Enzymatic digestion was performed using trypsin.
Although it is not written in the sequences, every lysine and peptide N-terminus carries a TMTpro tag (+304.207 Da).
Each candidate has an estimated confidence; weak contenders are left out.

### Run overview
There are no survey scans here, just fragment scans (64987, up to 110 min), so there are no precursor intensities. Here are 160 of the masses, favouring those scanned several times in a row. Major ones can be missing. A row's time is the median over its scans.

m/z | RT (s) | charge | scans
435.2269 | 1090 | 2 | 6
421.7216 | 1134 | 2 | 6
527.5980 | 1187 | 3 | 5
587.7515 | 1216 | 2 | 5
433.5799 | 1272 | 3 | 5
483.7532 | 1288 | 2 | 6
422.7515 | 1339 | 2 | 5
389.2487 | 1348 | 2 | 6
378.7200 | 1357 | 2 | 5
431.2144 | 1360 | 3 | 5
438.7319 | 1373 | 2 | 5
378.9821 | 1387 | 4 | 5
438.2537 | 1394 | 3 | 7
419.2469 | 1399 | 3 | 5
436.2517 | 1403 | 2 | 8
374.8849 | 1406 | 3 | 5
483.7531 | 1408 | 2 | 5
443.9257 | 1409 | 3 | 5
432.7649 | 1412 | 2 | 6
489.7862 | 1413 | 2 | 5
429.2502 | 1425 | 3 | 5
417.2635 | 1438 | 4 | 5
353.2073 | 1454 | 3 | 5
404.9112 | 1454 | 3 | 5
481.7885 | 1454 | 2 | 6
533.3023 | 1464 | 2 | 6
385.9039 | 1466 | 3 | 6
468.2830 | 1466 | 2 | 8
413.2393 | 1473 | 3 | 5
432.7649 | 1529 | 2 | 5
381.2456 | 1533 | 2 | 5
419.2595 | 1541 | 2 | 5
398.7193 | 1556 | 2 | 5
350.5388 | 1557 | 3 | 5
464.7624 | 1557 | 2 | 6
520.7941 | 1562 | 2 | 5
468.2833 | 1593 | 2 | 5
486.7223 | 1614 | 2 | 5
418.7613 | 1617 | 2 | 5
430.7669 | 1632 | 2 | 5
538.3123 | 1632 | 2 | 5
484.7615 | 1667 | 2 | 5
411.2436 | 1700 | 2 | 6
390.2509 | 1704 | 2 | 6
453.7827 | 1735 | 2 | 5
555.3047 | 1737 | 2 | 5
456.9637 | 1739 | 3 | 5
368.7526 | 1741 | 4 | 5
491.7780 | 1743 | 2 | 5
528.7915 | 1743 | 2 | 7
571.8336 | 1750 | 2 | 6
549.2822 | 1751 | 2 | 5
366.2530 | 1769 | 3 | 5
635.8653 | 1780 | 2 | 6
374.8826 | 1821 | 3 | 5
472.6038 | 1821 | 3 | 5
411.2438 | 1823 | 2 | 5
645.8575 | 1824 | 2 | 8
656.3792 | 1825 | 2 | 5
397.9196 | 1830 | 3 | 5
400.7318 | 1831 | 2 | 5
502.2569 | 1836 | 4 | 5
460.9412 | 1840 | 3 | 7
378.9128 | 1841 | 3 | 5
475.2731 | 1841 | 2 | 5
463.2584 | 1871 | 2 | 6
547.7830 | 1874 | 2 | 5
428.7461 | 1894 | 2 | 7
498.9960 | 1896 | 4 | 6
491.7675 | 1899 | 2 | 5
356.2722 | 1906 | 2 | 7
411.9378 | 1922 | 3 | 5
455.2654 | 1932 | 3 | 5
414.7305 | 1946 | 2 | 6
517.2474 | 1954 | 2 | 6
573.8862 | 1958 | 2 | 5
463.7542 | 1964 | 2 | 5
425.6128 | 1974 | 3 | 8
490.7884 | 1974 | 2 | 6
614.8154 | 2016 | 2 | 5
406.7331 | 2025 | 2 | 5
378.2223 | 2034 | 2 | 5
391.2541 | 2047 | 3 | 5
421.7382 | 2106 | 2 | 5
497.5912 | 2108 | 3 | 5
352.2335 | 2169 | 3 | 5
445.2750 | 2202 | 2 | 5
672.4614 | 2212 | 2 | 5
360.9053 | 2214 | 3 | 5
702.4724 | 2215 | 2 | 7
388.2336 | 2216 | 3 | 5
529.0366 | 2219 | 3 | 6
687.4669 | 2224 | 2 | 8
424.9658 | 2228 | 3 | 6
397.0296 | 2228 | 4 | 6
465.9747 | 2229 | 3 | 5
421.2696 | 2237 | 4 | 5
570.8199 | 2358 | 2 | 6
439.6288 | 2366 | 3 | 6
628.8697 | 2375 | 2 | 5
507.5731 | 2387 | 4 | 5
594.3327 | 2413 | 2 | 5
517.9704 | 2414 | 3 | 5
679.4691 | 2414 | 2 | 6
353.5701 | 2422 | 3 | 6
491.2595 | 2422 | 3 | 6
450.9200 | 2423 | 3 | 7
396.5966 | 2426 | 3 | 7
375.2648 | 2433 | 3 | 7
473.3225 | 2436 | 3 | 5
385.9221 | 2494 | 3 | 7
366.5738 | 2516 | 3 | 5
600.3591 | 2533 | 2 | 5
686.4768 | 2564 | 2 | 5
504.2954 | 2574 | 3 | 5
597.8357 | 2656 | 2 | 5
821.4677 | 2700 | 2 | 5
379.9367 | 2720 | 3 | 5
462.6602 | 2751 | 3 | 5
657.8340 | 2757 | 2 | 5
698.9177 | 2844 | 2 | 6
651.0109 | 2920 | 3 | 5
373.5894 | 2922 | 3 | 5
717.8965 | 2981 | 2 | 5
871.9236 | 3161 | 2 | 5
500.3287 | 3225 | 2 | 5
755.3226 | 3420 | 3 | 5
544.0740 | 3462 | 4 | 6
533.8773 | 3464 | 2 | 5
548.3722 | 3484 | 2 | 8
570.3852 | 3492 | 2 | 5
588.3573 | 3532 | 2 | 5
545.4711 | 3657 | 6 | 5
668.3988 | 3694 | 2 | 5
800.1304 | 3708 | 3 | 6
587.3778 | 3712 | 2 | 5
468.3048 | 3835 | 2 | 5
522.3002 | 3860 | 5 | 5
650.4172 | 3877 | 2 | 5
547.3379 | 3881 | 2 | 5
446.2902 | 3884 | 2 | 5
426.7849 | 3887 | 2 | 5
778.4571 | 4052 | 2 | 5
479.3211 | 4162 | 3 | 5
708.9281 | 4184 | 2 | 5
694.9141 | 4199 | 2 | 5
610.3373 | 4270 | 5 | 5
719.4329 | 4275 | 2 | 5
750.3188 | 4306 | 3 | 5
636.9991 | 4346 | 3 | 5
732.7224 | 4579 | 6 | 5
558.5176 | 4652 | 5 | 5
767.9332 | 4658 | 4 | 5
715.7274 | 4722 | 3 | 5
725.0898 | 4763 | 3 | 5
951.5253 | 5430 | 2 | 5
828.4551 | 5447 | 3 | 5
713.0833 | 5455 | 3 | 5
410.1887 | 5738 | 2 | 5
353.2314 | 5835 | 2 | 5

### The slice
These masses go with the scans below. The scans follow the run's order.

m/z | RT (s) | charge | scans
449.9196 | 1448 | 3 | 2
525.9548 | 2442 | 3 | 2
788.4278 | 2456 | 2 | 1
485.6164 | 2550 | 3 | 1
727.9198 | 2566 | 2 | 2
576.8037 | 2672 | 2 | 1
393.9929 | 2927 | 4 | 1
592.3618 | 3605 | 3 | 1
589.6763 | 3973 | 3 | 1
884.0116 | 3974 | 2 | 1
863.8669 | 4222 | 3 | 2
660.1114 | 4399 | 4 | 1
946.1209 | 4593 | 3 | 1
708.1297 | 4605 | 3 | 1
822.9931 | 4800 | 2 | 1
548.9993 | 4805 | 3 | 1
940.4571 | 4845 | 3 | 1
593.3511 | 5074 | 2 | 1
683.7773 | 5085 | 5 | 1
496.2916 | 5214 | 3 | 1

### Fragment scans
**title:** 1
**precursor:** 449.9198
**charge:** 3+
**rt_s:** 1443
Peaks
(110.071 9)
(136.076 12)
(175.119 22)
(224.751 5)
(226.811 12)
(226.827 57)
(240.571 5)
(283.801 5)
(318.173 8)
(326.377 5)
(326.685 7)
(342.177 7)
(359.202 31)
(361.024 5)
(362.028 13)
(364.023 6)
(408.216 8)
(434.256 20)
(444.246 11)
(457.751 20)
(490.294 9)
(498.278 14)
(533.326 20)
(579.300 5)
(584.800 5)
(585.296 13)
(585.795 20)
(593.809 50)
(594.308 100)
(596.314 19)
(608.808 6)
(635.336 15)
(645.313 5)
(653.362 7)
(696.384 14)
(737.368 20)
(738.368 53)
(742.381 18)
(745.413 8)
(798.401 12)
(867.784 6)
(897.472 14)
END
Peak labels:
| m/z | ion |
|---|---|
| 175.119 | y1 +R |
| 359.202 | y3 +PS |
| 326.685 | y5²⁺ +HR |
| 408.216 | y6²⁺ +Y |
| 457.751 | y7²⁺ +V |
| 434.256 | b1 +E |
| 533.326 | b2 +V |
| 696.384 | b3 +Y |
| 342.177 | y3-NH3 |
| 498.278 | y4-NH3 |
| 635.336 | y5-NH3 |
| 318.173 | y5-NH3²⁺ |
| 798.401 | y6-NH3 |
| 897.472 | y7-NH3 |
| 444.246 | parent-NH3³⁺ |
| 110.071 | imm(H) |
| 136.076 | imm(Y) |
Peptide call: EVYHRPSR
ID confidence: highly likely, 85%
Close rivals: -

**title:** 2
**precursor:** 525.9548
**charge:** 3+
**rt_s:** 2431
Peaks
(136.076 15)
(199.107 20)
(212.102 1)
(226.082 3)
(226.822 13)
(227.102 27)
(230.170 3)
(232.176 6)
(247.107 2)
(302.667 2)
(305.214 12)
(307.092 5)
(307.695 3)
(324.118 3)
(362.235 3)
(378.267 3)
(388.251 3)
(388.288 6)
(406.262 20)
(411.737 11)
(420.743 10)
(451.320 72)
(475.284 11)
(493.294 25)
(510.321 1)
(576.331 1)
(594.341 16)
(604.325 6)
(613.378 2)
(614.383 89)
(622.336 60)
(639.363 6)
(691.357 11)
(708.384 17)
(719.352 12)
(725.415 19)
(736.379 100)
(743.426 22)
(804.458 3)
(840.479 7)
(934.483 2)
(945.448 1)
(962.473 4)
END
Peak labels:
| m/z | ion |
|---|---|
| 451.320 | y1 +K |
| 614.383 | y2 +Y |
| 307.695 | y2²⁺ |
| 743.426 | y3 +E |
| 840.479 | y4 +P |
| 420.743 | y4²⁺ |
| 406.262 | b1 +T |
| 493.294 | b2 +S |
| 622.336 | b3 +E |
| 736.379 | b4 +N |
| 962.473 | b6 +PE |
| 725.415 | y3-H2O |
| 411.737 | y4-H2O²⁺ |
| 475.284 | b2-H2O |
| 604.325 | b3-H2O |
| 719.352 | b4-NH3 |
| 945.448 | b6-NH3 |
| 378.267 | a1 |
| 594.341 | a3 |
| 708.384 | a4 |
| 934.483 | a6 |
| 199.107 | int. PE-CO |
| 212.102 | int. NP |
| 227.102 | int. PE |
| 136.076 | imm(Y) |
| 305.214 | tag ion |
Peptide call: TSENPEYK
ID confidence: almost certain, 99%
Close rivals: -

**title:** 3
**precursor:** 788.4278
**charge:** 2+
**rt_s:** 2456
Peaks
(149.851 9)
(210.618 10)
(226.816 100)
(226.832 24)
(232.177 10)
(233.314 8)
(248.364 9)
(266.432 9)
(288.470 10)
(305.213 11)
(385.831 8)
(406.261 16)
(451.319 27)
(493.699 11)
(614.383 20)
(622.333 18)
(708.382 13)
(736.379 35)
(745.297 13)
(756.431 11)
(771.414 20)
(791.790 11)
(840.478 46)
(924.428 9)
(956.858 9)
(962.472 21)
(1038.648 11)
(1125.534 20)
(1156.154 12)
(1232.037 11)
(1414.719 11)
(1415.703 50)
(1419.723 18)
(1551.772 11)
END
The same neutral mass as scan 2, in a different charge state and at about the same time. Shared peaks include that scan's b1, b3, b4, b6, y1, y2 and y4.
Peak labels:
| m/z | ion |
|---|---|
| 451.319 | y1 +K |
| 614.383 | y2 +Y |
| 840.478 | y4 +PE |
| 406.261 | b1 +T |
| 622.333 | b3 +SE |
| 736.379 | b4 +N |
| 962.472 | b6 +PE |
| 1125.534 | b7 +Y |
| 708.382 | a4 |
| 305.213 | tag ion |
Peptide call: TSENPEYK
ID confidence: almost certain, 98%
Close rivals: -

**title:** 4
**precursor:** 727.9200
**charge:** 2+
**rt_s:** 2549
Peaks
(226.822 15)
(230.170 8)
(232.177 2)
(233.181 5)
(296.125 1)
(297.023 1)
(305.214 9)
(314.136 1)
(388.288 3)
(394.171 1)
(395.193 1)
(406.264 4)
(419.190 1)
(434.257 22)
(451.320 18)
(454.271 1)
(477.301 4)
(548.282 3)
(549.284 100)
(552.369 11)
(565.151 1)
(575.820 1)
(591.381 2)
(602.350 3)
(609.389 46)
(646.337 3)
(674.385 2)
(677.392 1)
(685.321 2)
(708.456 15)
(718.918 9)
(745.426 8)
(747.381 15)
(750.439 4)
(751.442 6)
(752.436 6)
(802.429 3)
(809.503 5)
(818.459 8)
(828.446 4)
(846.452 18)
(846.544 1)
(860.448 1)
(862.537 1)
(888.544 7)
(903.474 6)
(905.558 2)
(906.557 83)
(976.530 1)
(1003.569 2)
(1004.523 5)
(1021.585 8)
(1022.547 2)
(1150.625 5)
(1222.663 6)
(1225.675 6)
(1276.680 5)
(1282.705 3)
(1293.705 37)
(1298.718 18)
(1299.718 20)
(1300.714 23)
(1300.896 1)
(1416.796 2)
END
Peak labels:
| m/z | ion |
|---|---|
| 451.320 | y1 +K |
| 552.369 | y2 +T |
| 609.389 | y3 +G |
| 708.456 | y4 +V |
| 809.503 | y5 +T |
| 906.557 | y6 +P |
| 1021.585 | y7 +D |
| 434.257 | b1 +E |
| 549.284 | b2 +D |
| 646.337 | b3 +P |
| 747.381 | b4 +T |
| 846.452 | b5 +V |
| 903.474 | b6 +G |
| 1004.523 | b7 +T |
| 591.381 | y3-H2O |
| 888.544 | y6-H2O |
| 1003.569 | y7-H2O |
| 828.446 | b5-H2O |
| 406.264 | a1 |
| 818.459 | a5 |
| 976.530 | a7 |
| 718.918 | parent-H2O²⁺ |
| 296.125 | int. DPT-H2O |
| 314.136 | int. DPT |
| 305.214 | tag ion |
Peptide call: EDPTVGTK
ID confidence: almost certain, 99%
Close rivals: -

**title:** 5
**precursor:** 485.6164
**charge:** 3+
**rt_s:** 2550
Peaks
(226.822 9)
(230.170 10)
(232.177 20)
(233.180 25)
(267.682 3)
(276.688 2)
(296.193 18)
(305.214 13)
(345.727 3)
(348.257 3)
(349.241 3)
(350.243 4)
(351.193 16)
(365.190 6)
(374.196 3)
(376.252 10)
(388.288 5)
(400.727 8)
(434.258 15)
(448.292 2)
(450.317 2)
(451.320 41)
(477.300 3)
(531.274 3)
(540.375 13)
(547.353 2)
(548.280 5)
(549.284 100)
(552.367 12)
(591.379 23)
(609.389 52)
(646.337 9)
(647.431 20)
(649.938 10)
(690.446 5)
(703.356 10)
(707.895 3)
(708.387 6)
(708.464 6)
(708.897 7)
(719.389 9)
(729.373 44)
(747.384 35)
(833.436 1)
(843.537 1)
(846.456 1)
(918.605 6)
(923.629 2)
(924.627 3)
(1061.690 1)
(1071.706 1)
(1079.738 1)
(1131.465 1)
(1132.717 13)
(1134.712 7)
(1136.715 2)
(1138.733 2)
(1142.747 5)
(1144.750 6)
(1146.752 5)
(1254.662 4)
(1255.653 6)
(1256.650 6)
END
Same neutral mass as scan 4, in a different charge state and at about the same time. Recurring here: scan 4's b2, b3, b4, b5, y1, y2, y3 and y4.
Peak labels:
| m/z | ion |
|---|---|
| 451.320 | y1 +K |
| 552.367 | y2 +T |
| 276.688 | y2²⁺ |
| 609.389 | y3 +G |
| 708.464 | y4 +V |
| 434.258 | b1 +E |
| 549.284 | b2 +D |
| 646.337 | b3 +P |
| 747.384 | b4 +T |
| 846.456 | b5 +V |
| 267.682 | y2-H2O²⁺ |
| 591.379 | y3-H2O |
| 296.193 | y3-H2O²⁺ |
| 690.446 | y4-H2O |
| 345.727 | y4-H2O²⁺ |
| 531.274 | b2-H2O |
| 729.373 | b4-H2O |
| 719.389 | a4 |
| 305.214 | tag ion |
Peptide call: EDPTVGTK
ID confidence: almost certain, 99%
Close rivals: -

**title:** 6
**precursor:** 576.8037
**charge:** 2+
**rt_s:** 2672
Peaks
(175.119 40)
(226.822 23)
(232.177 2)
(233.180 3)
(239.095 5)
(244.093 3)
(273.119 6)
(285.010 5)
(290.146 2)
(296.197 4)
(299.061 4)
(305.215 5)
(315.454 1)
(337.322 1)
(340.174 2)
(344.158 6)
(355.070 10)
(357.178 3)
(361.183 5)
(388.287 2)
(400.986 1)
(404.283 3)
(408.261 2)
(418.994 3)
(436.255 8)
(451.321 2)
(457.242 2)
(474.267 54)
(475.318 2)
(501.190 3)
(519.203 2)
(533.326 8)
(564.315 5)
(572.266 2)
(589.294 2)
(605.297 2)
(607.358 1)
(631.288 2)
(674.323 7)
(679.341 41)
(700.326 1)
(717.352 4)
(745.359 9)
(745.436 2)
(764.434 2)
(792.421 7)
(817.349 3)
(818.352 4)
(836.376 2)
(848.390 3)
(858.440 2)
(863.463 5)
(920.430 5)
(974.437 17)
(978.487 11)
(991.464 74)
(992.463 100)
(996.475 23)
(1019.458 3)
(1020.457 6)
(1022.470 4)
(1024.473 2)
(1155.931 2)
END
Peak labels:
| m/z | ion |
|---|---|
| 175.119 | y1 +R |
| 290.146 | y2 +D |
| 361.183 | y3 +A |
| 474.267 | y4 +I |
| 589.294 | y5 +D |
| 717.352 | y6 +Q |
| 436.255 | b1 +M |
| 564.315 | b2 +Q |
| 679.341 | b3 +D |
| 792.421 | b4 +I |
| 863.463 | b5 +A |
| 978.487 | b6 +D |
| 273.119 | y2-NH3 |
| 344.158 | y3-NH3 |
| 457.242 | y4-NH3 |
| 572.266 | y5-NH3 |
| 700.326 | y6-NH3 |
| 408.261 | a1 |
| 764.434 | a4 |
| 357.178 | int. QDI |
| 305.215 | tag ion |
Peptide call: MQDIADR
ID confidence: highly likely, 90%
Close rivals: MQDLADR [less likely, 5%]
The sequence fits with Ile and with Leu.

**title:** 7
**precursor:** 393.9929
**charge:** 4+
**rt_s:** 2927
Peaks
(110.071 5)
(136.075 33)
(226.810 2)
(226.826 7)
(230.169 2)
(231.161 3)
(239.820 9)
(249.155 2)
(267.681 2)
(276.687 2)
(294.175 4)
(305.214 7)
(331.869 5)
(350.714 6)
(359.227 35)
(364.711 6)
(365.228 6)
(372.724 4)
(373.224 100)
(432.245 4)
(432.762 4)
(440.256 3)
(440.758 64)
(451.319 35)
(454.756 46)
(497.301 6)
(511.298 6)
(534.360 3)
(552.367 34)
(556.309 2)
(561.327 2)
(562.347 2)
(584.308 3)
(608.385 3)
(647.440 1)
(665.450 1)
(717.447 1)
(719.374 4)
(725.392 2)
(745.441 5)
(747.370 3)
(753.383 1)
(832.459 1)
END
Peak labels:
| m/z | ion |
|---|---|
| 451.319 | y1 +K |
| 552.367 | y2 +T |
| 276.687 | y2²⁺ |
| 665.450 | y3 +L |
| 231.161 | b1²⁺ +R |
| 608.385 | b2 +F |
| 745.441 | b3 +H |
| 373.224 | b3²⁺ |
| 249.155 | b3³⁺ |
| 454.756 | b4²⁺ +Y |
| 511.298 | b5²⁺ +L |
| 534.360 | y2-H2O |
| 267.681 | y2-H2O²⁺ |
| 647.440 | y3-H2O |
| 364.711 | b3-NH3²⁺ |
| 717.447 | a3 |
| 110.071 | imm(H) |
| 136.075 | imm(Y) |
| 305.214 | tag ion |
Peptide call: RFHYLTK
ID confidence: almost certain, 99%
Close rivals: -

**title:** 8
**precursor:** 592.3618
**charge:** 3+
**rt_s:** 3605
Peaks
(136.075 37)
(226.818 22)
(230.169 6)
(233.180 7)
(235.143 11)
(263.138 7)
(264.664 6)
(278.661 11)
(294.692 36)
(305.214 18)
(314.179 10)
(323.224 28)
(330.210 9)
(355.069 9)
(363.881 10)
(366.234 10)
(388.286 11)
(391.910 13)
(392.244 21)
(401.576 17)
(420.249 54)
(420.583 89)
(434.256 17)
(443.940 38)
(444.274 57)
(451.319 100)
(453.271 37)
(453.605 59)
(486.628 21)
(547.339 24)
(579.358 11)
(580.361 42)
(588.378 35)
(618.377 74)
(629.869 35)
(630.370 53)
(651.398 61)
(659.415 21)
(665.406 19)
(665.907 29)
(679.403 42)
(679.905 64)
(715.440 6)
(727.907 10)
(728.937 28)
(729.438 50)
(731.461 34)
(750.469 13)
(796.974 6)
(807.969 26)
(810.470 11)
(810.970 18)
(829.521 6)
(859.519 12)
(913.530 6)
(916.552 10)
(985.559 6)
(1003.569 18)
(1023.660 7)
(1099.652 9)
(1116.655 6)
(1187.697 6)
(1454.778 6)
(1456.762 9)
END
Peak labels:
| m/z | ion |
|---|---|
| 451.319 | y1 +K |
| 588.378 | y2 +H |
| 294.692 | y2²⁺ |
| 659.415 | y3 +A |
| 330.210 | y3²⁺ |
| 829.521 | y5 +GL |
| 916.552 | y6 +S |
| 434.256 | b1 +E |
| 547.339 | b2 +L |
| 618.377 | b3 +A |
| 731.461 | b4 +L |
| 859.519 | b5 +Q |
| 1003.569 | b7 +SG |
| 1116.655 | b8 +L |
| 1187.697 | b9 +A |
| 985.559 | b7-H2O |
| 305.214 | tag ion |
Peptide call: ELALQSGLAHK
ID confidence: almost certain, 99%
Close rivals: -

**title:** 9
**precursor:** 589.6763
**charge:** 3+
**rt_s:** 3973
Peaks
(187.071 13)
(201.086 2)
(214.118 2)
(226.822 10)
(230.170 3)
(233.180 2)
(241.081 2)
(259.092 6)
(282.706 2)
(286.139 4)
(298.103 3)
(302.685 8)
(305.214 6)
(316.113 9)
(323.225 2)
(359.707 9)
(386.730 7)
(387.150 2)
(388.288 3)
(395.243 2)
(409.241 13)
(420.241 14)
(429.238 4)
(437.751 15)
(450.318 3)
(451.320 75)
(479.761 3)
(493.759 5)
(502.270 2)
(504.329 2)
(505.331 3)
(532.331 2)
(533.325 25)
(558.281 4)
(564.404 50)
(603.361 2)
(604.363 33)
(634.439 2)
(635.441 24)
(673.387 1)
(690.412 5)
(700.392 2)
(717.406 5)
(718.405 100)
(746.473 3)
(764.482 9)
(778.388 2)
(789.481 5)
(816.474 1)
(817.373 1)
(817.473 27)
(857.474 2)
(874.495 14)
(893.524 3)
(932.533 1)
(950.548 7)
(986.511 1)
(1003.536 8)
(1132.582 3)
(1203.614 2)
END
Peak labels:
| m/z | ion |
|---|---|
| 451.320 | y1 +K |
| 564.404 | y2 +L |
| 282.706 | y2²⁺ |
| 635.441 | y3 +A |
| 764.482 | y4 +E |
| 893.524 | y5 +E |
| 950.548 | y6 +G |
| 420.241 | b1 +D |
| 533.325 | b2 +I |
| 604.363 | b3 +A |
| 718.405 | b4 +N |
| 817.473 | b5 +V |
| 874.495 | b6 +G |
| 1003.536 | b7 +E |
| 1132.582 | b8 +E |
| 1203.614 | b9 +A |
| 746.473 | y4-H2O |
| 932.533 | y6-H2O |
| 700.392 | b4-H2O |
| 857.474 | b6-NH3 |
| 986.511 | b7-NH3 |
| 505.331 | a2 |
| 690.412 | a4 |
| 789.481 | a5 |
| 187.071 | int. GE |
| 201.086 | int. EA |
| 214.118 | int. NV |
| 241.081 | int. EE-H2O |
| 259.092 | int. EE |
| 286.139 | int. VGE |
| 298.103 | int. GEE-H2O |
| 316.113 | int. GEE |
| 387.150 | int. GEEA |
| 305.214 | tag ion |
Peptide call: DIANVGEEALK
ID confidence: almost certain, 99%
Close rivals: -

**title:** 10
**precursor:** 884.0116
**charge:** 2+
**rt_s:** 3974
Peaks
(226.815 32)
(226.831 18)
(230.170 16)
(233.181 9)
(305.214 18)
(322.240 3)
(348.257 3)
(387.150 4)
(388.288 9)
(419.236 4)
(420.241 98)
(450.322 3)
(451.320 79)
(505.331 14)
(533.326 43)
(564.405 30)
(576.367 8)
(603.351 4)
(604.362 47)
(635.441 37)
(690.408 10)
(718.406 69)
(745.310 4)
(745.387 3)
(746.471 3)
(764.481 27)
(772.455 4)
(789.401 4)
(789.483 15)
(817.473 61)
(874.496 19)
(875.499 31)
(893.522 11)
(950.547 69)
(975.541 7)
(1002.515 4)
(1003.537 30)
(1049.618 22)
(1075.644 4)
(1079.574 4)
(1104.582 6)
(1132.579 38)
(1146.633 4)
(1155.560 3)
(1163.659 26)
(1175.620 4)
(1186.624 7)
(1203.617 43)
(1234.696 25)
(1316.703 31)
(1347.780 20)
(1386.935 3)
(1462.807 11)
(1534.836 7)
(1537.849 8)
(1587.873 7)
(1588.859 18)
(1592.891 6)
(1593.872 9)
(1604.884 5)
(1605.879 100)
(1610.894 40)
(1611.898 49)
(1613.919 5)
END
The same neutral mass as scan 9, at another charge and at about the same time. The peaks in common include that scan's b8, b9, y1, y2, y3, y4, y5 and y6.
Peak labels:
| m/z | ion |
|---|---|
| 451.320 | y1 +K |
| 564.405 | y2 +L |
| 635.441 | y3 +A |
| 764.481 | y4 +E |
| 893.522 | y5 +E |
| 950.547 | y6 +G |
| 1049.618 | y7 +V |
| 1163.659 | y8 +N |
| 1234.696 | y9 +A |
| 1347.780 | y10 +I |
| 420.241 | b1 +D |
| 533.326 | b2 +I |
| 604.362 | b3 +A |
| 718.406 | b4 +N |
| 817.473 | b5 +V |
| 874.496 | b6 +G |
| 1003.537 | b7 +E |
| 1132.579 | b8 +E |
| 1203.617 | b9 +A |
| 1316.703 | b10 +L |
| 746.471 | y4-H2O |
| 1146.633 | y8-NH3 |
| 505.331 | a2 |
| 576.367 | a3 |
| 690.408 | a4 |
| 789.483 | a5 |
| 975.541 | a7 |
| 1104.582 | a8 |
| 1175.620 | a9 |
| 875.499 | parent-NH3²⁺ |
| 387.150 | int. GEEA |
| 305.214 | tag ion |
Peptide call: DIANVGEEALK
ID confidence: almost certain, 99%
Close rivals: -

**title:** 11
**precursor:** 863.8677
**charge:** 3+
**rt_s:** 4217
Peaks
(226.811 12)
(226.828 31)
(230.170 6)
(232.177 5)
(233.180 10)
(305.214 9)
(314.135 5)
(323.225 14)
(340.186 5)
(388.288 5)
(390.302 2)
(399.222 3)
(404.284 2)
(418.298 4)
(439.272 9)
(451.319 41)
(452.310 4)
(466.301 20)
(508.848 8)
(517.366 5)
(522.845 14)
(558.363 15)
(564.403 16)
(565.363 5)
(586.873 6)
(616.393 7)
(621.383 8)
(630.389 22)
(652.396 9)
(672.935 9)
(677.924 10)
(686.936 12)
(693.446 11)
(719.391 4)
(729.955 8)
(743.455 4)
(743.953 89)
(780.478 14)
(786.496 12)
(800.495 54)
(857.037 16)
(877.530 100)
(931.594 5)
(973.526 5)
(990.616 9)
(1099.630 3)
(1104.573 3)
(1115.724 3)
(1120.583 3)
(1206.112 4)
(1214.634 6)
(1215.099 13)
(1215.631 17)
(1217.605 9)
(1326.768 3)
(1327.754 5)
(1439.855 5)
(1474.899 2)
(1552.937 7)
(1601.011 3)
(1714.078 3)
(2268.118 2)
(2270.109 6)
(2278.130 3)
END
Peak labels:
| m/z | ion |
|---|---|
| 451.319 | y1 +K |
| 564.403 | y2 +I |
| 693.446 | y3 +E |
| 780.478 | y4 +S |
| 877.530 | y5 +P |
| 439.272 | y5²⁺ |
| 990.616 | y6 +L |
| 931.594 | b3 +KGH |
| 466.301 | b3²⁺ |
| 522.845 | b4²⁺ +I |
| 1115.724 | b5 +A |
| 558.363 | b5²⁺ |
| 586.873 | b6²⁺ +G |
| 630.389 | b7²⁺ +S |
| 686.936 | b8²⁺ +I |
| 743.953 | b9²⁺ +N |
| 800.495 | b10²⁺ +L |
| 857.037 | b11²⁺ +L |
| 621.383 | b7-H2O²⁺ |
| 677.924 | b8-H2O²⁺ |
| 314.135 | int. PSE |
| 305.214 | tag ion |
Peptide call: KGHIAGSINLLPSEIK
ID confidence: almost certain, 99%
Close rivals: -

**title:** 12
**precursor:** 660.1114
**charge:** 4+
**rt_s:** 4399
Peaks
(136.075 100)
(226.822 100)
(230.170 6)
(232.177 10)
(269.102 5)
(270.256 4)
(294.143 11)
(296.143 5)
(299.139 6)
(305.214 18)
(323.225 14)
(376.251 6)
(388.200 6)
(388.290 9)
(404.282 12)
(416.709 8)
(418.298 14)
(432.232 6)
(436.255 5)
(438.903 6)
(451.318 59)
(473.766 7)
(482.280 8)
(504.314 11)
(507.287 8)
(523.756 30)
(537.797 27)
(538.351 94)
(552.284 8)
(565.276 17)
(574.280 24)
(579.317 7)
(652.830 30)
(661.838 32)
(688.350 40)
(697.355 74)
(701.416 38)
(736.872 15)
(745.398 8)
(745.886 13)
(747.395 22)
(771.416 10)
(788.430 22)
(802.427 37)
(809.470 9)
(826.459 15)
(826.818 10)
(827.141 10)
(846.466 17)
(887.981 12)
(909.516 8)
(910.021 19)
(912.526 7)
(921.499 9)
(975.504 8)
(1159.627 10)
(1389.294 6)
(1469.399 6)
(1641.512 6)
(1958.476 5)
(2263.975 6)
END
Peak labels:
| m/z | ion |
|---|---|
| 451.318 | y1 +K |
| 538.351 | y2 +S |
| 701.416 | y3 +Y |
| 921.499 | y5 +GY |
| 418.298 | b1 +L |
| 809.470 | b4 +VEY |
| 473.766 | b5²⁺ +H |
| 537.797 | b6²⁺ +Q |
| 661.838 | b8²⁺ +M[+15.9949]T |
| 697.355 | b9²⁺ +A |
| 745.886 | b10²⁺ +P |
| 802.427 | b11²⁺ +L |
| 846.466 | y4-H2O |
| 652.830 | b8-H2O²⁺ |
| 688.350 | b9-H2O²⁺ |
| 736.872 | b10-H2O²⁺ |
| 136.075 | imm(Y) |
| 305.214 | tag ion |
Peptide call: LVEYHQM[+15.9949]TAPLIGYYSK
ID confidence: almost certain, 99%
Close rivals: -

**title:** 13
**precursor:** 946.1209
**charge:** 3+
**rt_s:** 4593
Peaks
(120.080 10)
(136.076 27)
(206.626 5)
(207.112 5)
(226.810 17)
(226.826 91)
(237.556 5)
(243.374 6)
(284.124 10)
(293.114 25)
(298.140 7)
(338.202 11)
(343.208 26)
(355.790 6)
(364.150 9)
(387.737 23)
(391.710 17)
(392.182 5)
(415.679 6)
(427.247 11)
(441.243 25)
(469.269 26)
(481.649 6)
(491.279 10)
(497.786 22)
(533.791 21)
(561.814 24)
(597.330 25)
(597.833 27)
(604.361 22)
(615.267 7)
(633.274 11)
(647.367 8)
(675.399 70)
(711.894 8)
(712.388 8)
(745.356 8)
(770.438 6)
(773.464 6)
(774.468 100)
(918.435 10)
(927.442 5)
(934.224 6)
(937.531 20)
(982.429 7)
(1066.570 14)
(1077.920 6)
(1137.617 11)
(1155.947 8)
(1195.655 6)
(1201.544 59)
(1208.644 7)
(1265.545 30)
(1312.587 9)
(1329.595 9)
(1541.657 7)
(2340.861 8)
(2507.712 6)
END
Peak labels:
| m/z | ion |
|---|---|
| 343.208 | y3 +PAR |
| 982.429 | y8 |
| 1265.545 | y11 +PGE |
| 633.274 | y11²⁺ |
| 491.279 | b2 +DA |
| 604.361 | b3 +I |
| 675.399 | b4 +A |
| 774.468 | b5 +V |
| 937.531 | b6 +Y |
| 1066.570 | b7 +E |
| 1137.617 | b8 +A |
| 1208.644 | b9 +A |
| 918.435 | y8-CH4SO |
| 1201.544 | y11-CH4SO |
| 284.124 | int. PGE |
| 298.140 | int. EPA |
| 364.150 | int. YEA |
| 392.182 | int. VYE |
| 120.080 | imm(F) |
| 136.076 | imm(Y) |
Peptide call: DAIAVYEAASFQPGEAEM[+15.9949]YEPAR picked at isotope +1
ID confidence: highly likely, 95%
Close rivals: -

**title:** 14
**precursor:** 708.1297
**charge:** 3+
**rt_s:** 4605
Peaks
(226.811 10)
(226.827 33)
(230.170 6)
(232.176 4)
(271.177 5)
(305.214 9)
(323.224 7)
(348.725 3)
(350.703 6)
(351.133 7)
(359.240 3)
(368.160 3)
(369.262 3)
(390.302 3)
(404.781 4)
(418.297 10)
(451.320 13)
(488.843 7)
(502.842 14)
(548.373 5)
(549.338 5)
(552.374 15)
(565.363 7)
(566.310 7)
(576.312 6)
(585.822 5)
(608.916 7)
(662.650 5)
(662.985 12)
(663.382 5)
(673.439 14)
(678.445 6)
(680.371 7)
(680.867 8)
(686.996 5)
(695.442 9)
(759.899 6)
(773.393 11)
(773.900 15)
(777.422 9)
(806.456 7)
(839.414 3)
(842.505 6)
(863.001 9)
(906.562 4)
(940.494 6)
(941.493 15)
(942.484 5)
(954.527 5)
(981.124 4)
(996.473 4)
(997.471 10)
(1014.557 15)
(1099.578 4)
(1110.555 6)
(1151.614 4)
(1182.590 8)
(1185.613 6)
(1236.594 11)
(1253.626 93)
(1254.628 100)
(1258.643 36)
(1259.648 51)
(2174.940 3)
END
Peak labels:
| m/z | ion |
|---|---|
| 451.320 | y1 +K |
| 565.363 | y2 +N |
| 678.445 | y3 +L |
| 906.562 | y5 +EV |
| 369.262 | b1²⁺ +K |
| 404.781 | b2²⁺ +A |
| 502.842 | b4²⁺ +PV |
| 552.374 | b5²⁺ +V |
| 608.916 | b6²⁺ +I |
| 673.439 | b7²⁺ +E |
| 305.214 | tag ion |
Peptide call: KAPVVIEVLNK
ID confidence: highly likely, 90%
Close rivals: -
Probable second peptide in the scan: ERAPELMIDGEMHGDAALVEAIR [z=4] - y3 359.240, y8 842.505, y10 1014.557, y11 1151.614

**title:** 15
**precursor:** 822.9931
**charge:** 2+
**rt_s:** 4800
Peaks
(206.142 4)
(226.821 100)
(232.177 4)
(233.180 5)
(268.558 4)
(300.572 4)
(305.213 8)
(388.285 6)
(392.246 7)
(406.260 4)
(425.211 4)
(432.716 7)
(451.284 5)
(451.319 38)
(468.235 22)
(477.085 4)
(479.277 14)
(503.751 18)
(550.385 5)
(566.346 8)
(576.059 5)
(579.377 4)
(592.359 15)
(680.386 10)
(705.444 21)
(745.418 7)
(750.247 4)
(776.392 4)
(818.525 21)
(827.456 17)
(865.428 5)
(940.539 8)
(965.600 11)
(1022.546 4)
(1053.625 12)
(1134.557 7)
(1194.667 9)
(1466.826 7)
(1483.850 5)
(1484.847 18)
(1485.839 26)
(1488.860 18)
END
Peak labels:
| m/z | ion |
|---|---|
| 451.319 | y1 +K |
| 566.346 | y2 +D |
| 680.386 | y3 +N |
| 827.456 | y4 +F |
| 940.539 | y5 +L |
| 1053.625 | y6 +L |
| 392.246 | b1 +S |
| 479.277 | b2 +S |
| 592.359 | b3 +L |
| 705.444 | b4 +L |
| 818.525 | b5 +L |
| 965.600 | b6 +F |
| 1194.667 | b8 +ND |
| 451.284 | a2 |
| 305.213 | tag ion |
Peptide call: SSLLLFNDK
ID confidence: almost certain, 99%
Close rivals: -

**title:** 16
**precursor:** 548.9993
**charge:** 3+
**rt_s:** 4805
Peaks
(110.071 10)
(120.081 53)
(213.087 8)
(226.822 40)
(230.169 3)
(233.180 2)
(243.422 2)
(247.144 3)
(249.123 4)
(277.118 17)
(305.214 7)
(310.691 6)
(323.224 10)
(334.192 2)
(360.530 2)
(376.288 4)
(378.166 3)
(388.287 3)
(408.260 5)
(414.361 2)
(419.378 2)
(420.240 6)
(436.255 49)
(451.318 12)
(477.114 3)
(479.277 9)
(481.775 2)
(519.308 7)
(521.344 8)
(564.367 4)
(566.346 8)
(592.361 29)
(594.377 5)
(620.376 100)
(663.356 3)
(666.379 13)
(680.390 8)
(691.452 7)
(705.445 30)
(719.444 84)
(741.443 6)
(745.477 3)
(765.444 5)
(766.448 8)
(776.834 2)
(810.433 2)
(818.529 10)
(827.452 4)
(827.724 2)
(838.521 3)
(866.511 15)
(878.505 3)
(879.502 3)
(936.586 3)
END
Same neutral mass as scan 15, in a different charge state and at about the same time. The peaks in common include scan 15's b2, b3, b4, b5, y1, y2, y3 and y4.
Peak labels:
| m/z | ion |
|---|---|
| 451.318 | y1 +K |
| 566.346 | y2 +D |
| 680.390 | y3 +N |
| 827.452 | y4 +F |
| 479.277 | b2 +SS |
| 592.361 | b3 +L |
| 705.445 | b4 +L |
| 818.529 | b5 +L |
| 663.356 | y3-NH3 |
| 810.433 | y4-NH3 |
| 564.367 | a3 |
| 120.081 | imm(F) |
| 305.214 | tag ion |
Peptide call: SSLLLFNDK
ID confidence: almost certain, 99%
Close rivals: -

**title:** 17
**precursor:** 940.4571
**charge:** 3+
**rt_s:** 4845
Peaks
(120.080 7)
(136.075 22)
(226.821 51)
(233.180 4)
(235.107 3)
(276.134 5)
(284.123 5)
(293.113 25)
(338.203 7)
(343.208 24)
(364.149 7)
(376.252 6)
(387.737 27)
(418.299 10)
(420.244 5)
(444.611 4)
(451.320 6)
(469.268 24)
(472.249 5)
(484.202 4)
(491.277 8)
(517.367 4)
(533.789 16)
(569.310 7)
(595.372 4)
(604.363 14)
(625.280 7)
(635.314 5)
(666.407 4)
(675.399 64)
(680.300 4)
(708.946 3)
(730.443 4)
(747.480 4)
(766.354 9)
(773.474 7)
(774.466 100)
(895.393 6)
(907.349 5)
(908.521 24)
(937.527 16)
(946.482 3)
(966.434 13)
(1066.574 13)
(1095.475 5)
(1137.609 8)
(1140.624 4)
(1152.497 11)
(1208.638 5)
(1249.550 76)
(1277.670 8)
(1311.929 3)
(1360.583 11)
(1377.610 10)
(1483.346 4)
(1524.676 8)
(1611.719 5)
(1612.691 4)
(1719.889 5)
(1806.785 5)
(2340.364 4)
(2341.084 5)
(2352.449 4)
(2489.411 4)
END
Peak labels:
| m/z | ion |
|---|---|
| 343.208 | y3 +PAR |
| 472.249 | y4 +E |
| 635.314 | y5 +Y |
| 766.354 | y6 +M |
| 895.393 | y7 +E |
| 966.434 | y8 +A |
| 1095.475 | y9 +E |
| 1152.497 | y10 +G |
| 1249.550 | y11 +P |
| 625.280 | y11²⁺ |
| 1377.610 | y12 +Q |
| 1524.676 | y13 +F |
| 1611.719 | y14 +S |
| 420.244 | b1 +D |
| 491.277 | b2 +A |
| 604.363 | b3 +I |
| 675.399 | b4 +A |
| 774.466 | b5 +V |
| 937.527 | b6 +Y |
| 1066.574 | b7 +E |
| 1137.609 | b8 +A |
| 1208.638 | b9 +A |
| 1360.583 | y12-NH3 |
| 680.300 | y12-H2O²⁺ |
| 1277.670 | b10-H2O |
| 235.107 | int. SF |
| 276.134 | int. FQ |
| 284.123 | int. PGE |
| 293.113 | int. YE |
| 364.149 | int. YEA |
| 484.202 | int. PGEAE |
| 120.080 | imm(F) |
| 136.075 | imm(Y) |
Peptide call: DAIAVYEAASFQPGEAEMYEPAR
ID confidence: almost certain, 99%
Close rivals: -

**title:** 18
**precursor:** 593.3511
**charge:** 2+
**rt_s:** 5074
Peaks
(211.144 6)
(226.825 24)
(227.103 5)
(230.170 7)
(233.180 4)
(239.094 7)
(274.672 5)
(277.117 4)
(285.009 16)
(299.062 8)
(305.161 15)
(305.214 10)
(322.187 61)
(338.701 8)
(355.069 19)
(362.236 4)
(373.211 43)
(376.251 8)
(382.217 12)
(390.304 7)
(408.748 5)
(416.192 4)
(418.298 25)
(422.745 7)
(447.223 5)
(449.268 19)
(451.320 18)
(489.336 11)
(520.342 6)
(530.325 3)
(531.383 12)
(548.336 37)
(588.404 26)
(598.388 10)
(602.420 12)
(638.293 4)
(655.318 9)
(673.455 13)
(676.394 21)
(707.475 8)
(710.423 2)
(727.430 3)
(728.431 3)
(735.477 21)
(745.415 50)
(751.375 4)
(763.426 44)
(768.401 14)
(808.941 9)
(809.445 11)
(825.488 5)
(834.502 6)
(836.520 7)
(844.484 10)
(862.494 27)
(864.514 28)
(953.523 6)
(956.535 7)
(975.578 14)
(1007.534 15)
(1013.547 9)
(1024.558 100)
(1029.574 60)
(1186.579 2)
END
Peak labels:
| m/z | ion |
|---|---|
| 322.187 | y2 +FR |
| 655.318 | y5 +GFE |
| 768.401 | y6 +L |
| 418.298 | b1 +L |
| 531.383 | b2 +L |
| 588.404 | b3 +G |
| 735.477 | b4 +F |
| 864.514 | b5 +E |
| 305.161 | y2-NH3 |
| 638.293 | y5-NH3 |
| 751.375 | y6-NH3 |
| 390.304 | a1 |
| 707.475 | a4 |
| 836.520 | a5 |
| 447.223 | int. LGFE |
| 305.214 | tag ion |
Peptide call: LLGFEFR
ID confidence: highly likely, 95%
Close rivals: -

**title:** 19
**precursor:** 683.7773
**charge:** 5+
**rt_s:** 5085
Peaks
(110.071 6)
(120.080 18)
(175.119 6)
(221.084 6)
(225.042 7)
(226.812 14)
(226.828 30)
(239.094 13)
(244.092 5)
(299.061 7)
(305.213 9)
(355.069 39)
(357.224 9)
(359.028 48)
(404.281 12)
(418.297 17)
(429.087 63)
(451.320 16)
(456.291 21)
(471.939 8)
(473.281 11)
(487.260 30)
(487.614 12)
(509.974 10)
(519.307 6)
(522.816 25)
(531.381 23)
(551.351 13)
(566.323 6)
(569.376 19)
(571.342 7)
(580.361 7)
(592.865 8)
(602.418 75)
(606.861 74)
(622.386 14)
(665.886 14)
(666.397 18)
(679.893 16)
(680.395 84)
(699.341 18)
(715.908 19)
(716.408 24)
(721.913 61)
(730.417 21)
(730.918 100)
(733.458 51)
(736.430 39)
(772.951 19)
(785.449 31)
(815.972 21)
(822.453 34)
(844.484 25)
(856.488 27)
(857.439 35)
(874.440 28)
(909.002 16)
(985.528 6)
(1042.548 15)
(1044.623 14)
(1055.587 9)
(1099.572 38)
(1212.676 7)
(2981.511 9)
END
Peak labels:
| m/z | ion |
|---|---|
| 175.119 | y1 +R |
| 487.260 | y5 |
| 699.341 | y7 +PD |
| 566.323 | y8²⁺ +K |
| 730.417 | y12²⁺ |
| 822.453 | y14²⁺ +SP |
| 418.297 | b1 +I |
| 531.381 | b2 +L |
| 602.418 | b3 +A |
| 733.458 | b4 +M |
| 1042.548 | b18²⁺ |
| 110.071 | imm(H) |
| 305.213 | tag ion |
Peptide call: ILAMLGDSVTTDHISPAGSIKPDSPAGR
ID confidence: highly likely, 90%
Close rivals: -

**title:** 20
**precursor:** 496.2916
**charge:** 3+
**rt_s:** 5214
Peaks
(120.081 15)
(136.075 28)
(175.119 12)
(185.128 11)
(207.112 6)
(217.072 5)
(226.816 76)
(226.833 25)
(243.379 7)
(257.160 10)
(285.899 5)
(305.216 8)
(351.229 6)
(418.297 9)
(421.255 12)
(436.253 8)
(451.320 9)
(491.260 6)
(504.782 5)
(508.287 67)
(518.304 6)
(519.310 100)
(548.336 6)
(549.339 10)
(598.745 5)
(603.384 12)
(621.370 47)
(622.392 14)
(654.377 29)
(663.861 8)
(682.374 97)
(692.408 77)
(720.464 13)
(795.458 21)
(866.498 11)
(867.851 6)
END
Peak labels:
| m/z | ion |
|---|---|
| 175.119 | y1 +R |
| 421.255 | y3 +FV |
| 508.287 | y4 +S |
| 621.370 | y5 +L |
| 692.408 | y6 +A |
| 519.310 | b2 +VD |
| 682.374 | b3 +Y |
| 795.458 | b4 +I |
| 866.498 | b5 +A |
| 257.160 | y2-NH3 |
| 491.260 | y4-NH3 |
| 654.377 | a3 |
| 185.128 | int. IA |
| 120.081 | imm(F) |
| 136.075 | imm(Y) |
| 305.216 | tag ion |
Peptide call: VDYIALSFVR
ID confidence: almost certain, 99%
Close rivals: -

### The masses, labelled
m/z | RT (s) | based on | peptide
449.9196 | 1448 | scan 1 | EVYHRPSR
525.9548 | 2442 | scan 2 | TSENPEYK
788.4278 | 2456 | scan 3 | TSENPEYK
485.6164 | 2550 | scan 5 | EDPTVGTK
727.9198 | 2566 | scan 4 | EDPTVGTK
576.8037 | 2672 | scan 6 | MQDIADR
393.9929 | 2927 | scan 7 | RFHYLTK
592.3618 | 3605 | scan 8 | ELALQSGLAHK
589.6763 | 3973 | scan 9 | DIANVGEEALK
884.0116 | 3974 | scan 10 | DIANVGEEALK
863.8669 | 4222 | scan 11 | KGHIAGSINLLPSEIK
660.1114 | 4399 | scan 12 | LVEYHQM[+15.9949]TAPLIGYYSK
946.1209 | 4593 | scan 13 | DAIAVYEAASFQPGEAEM[+15.9949]YEPAR picked at isotope +1
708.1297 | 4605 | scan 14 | KAPVVIEVLNK
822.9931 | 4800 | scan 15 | SSLLLFNDK
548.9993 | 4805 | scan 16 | SSLLLFNDK
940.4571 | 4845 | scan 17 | DAIAVYEAASFQPGEAEMYEPAR
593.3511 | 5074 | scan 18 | LLGFEFR
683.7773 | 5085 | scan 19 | ILAMLGDSVTTDHISPAGSIKPDSPAGR
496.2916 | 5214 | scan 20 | VDYIALSFVR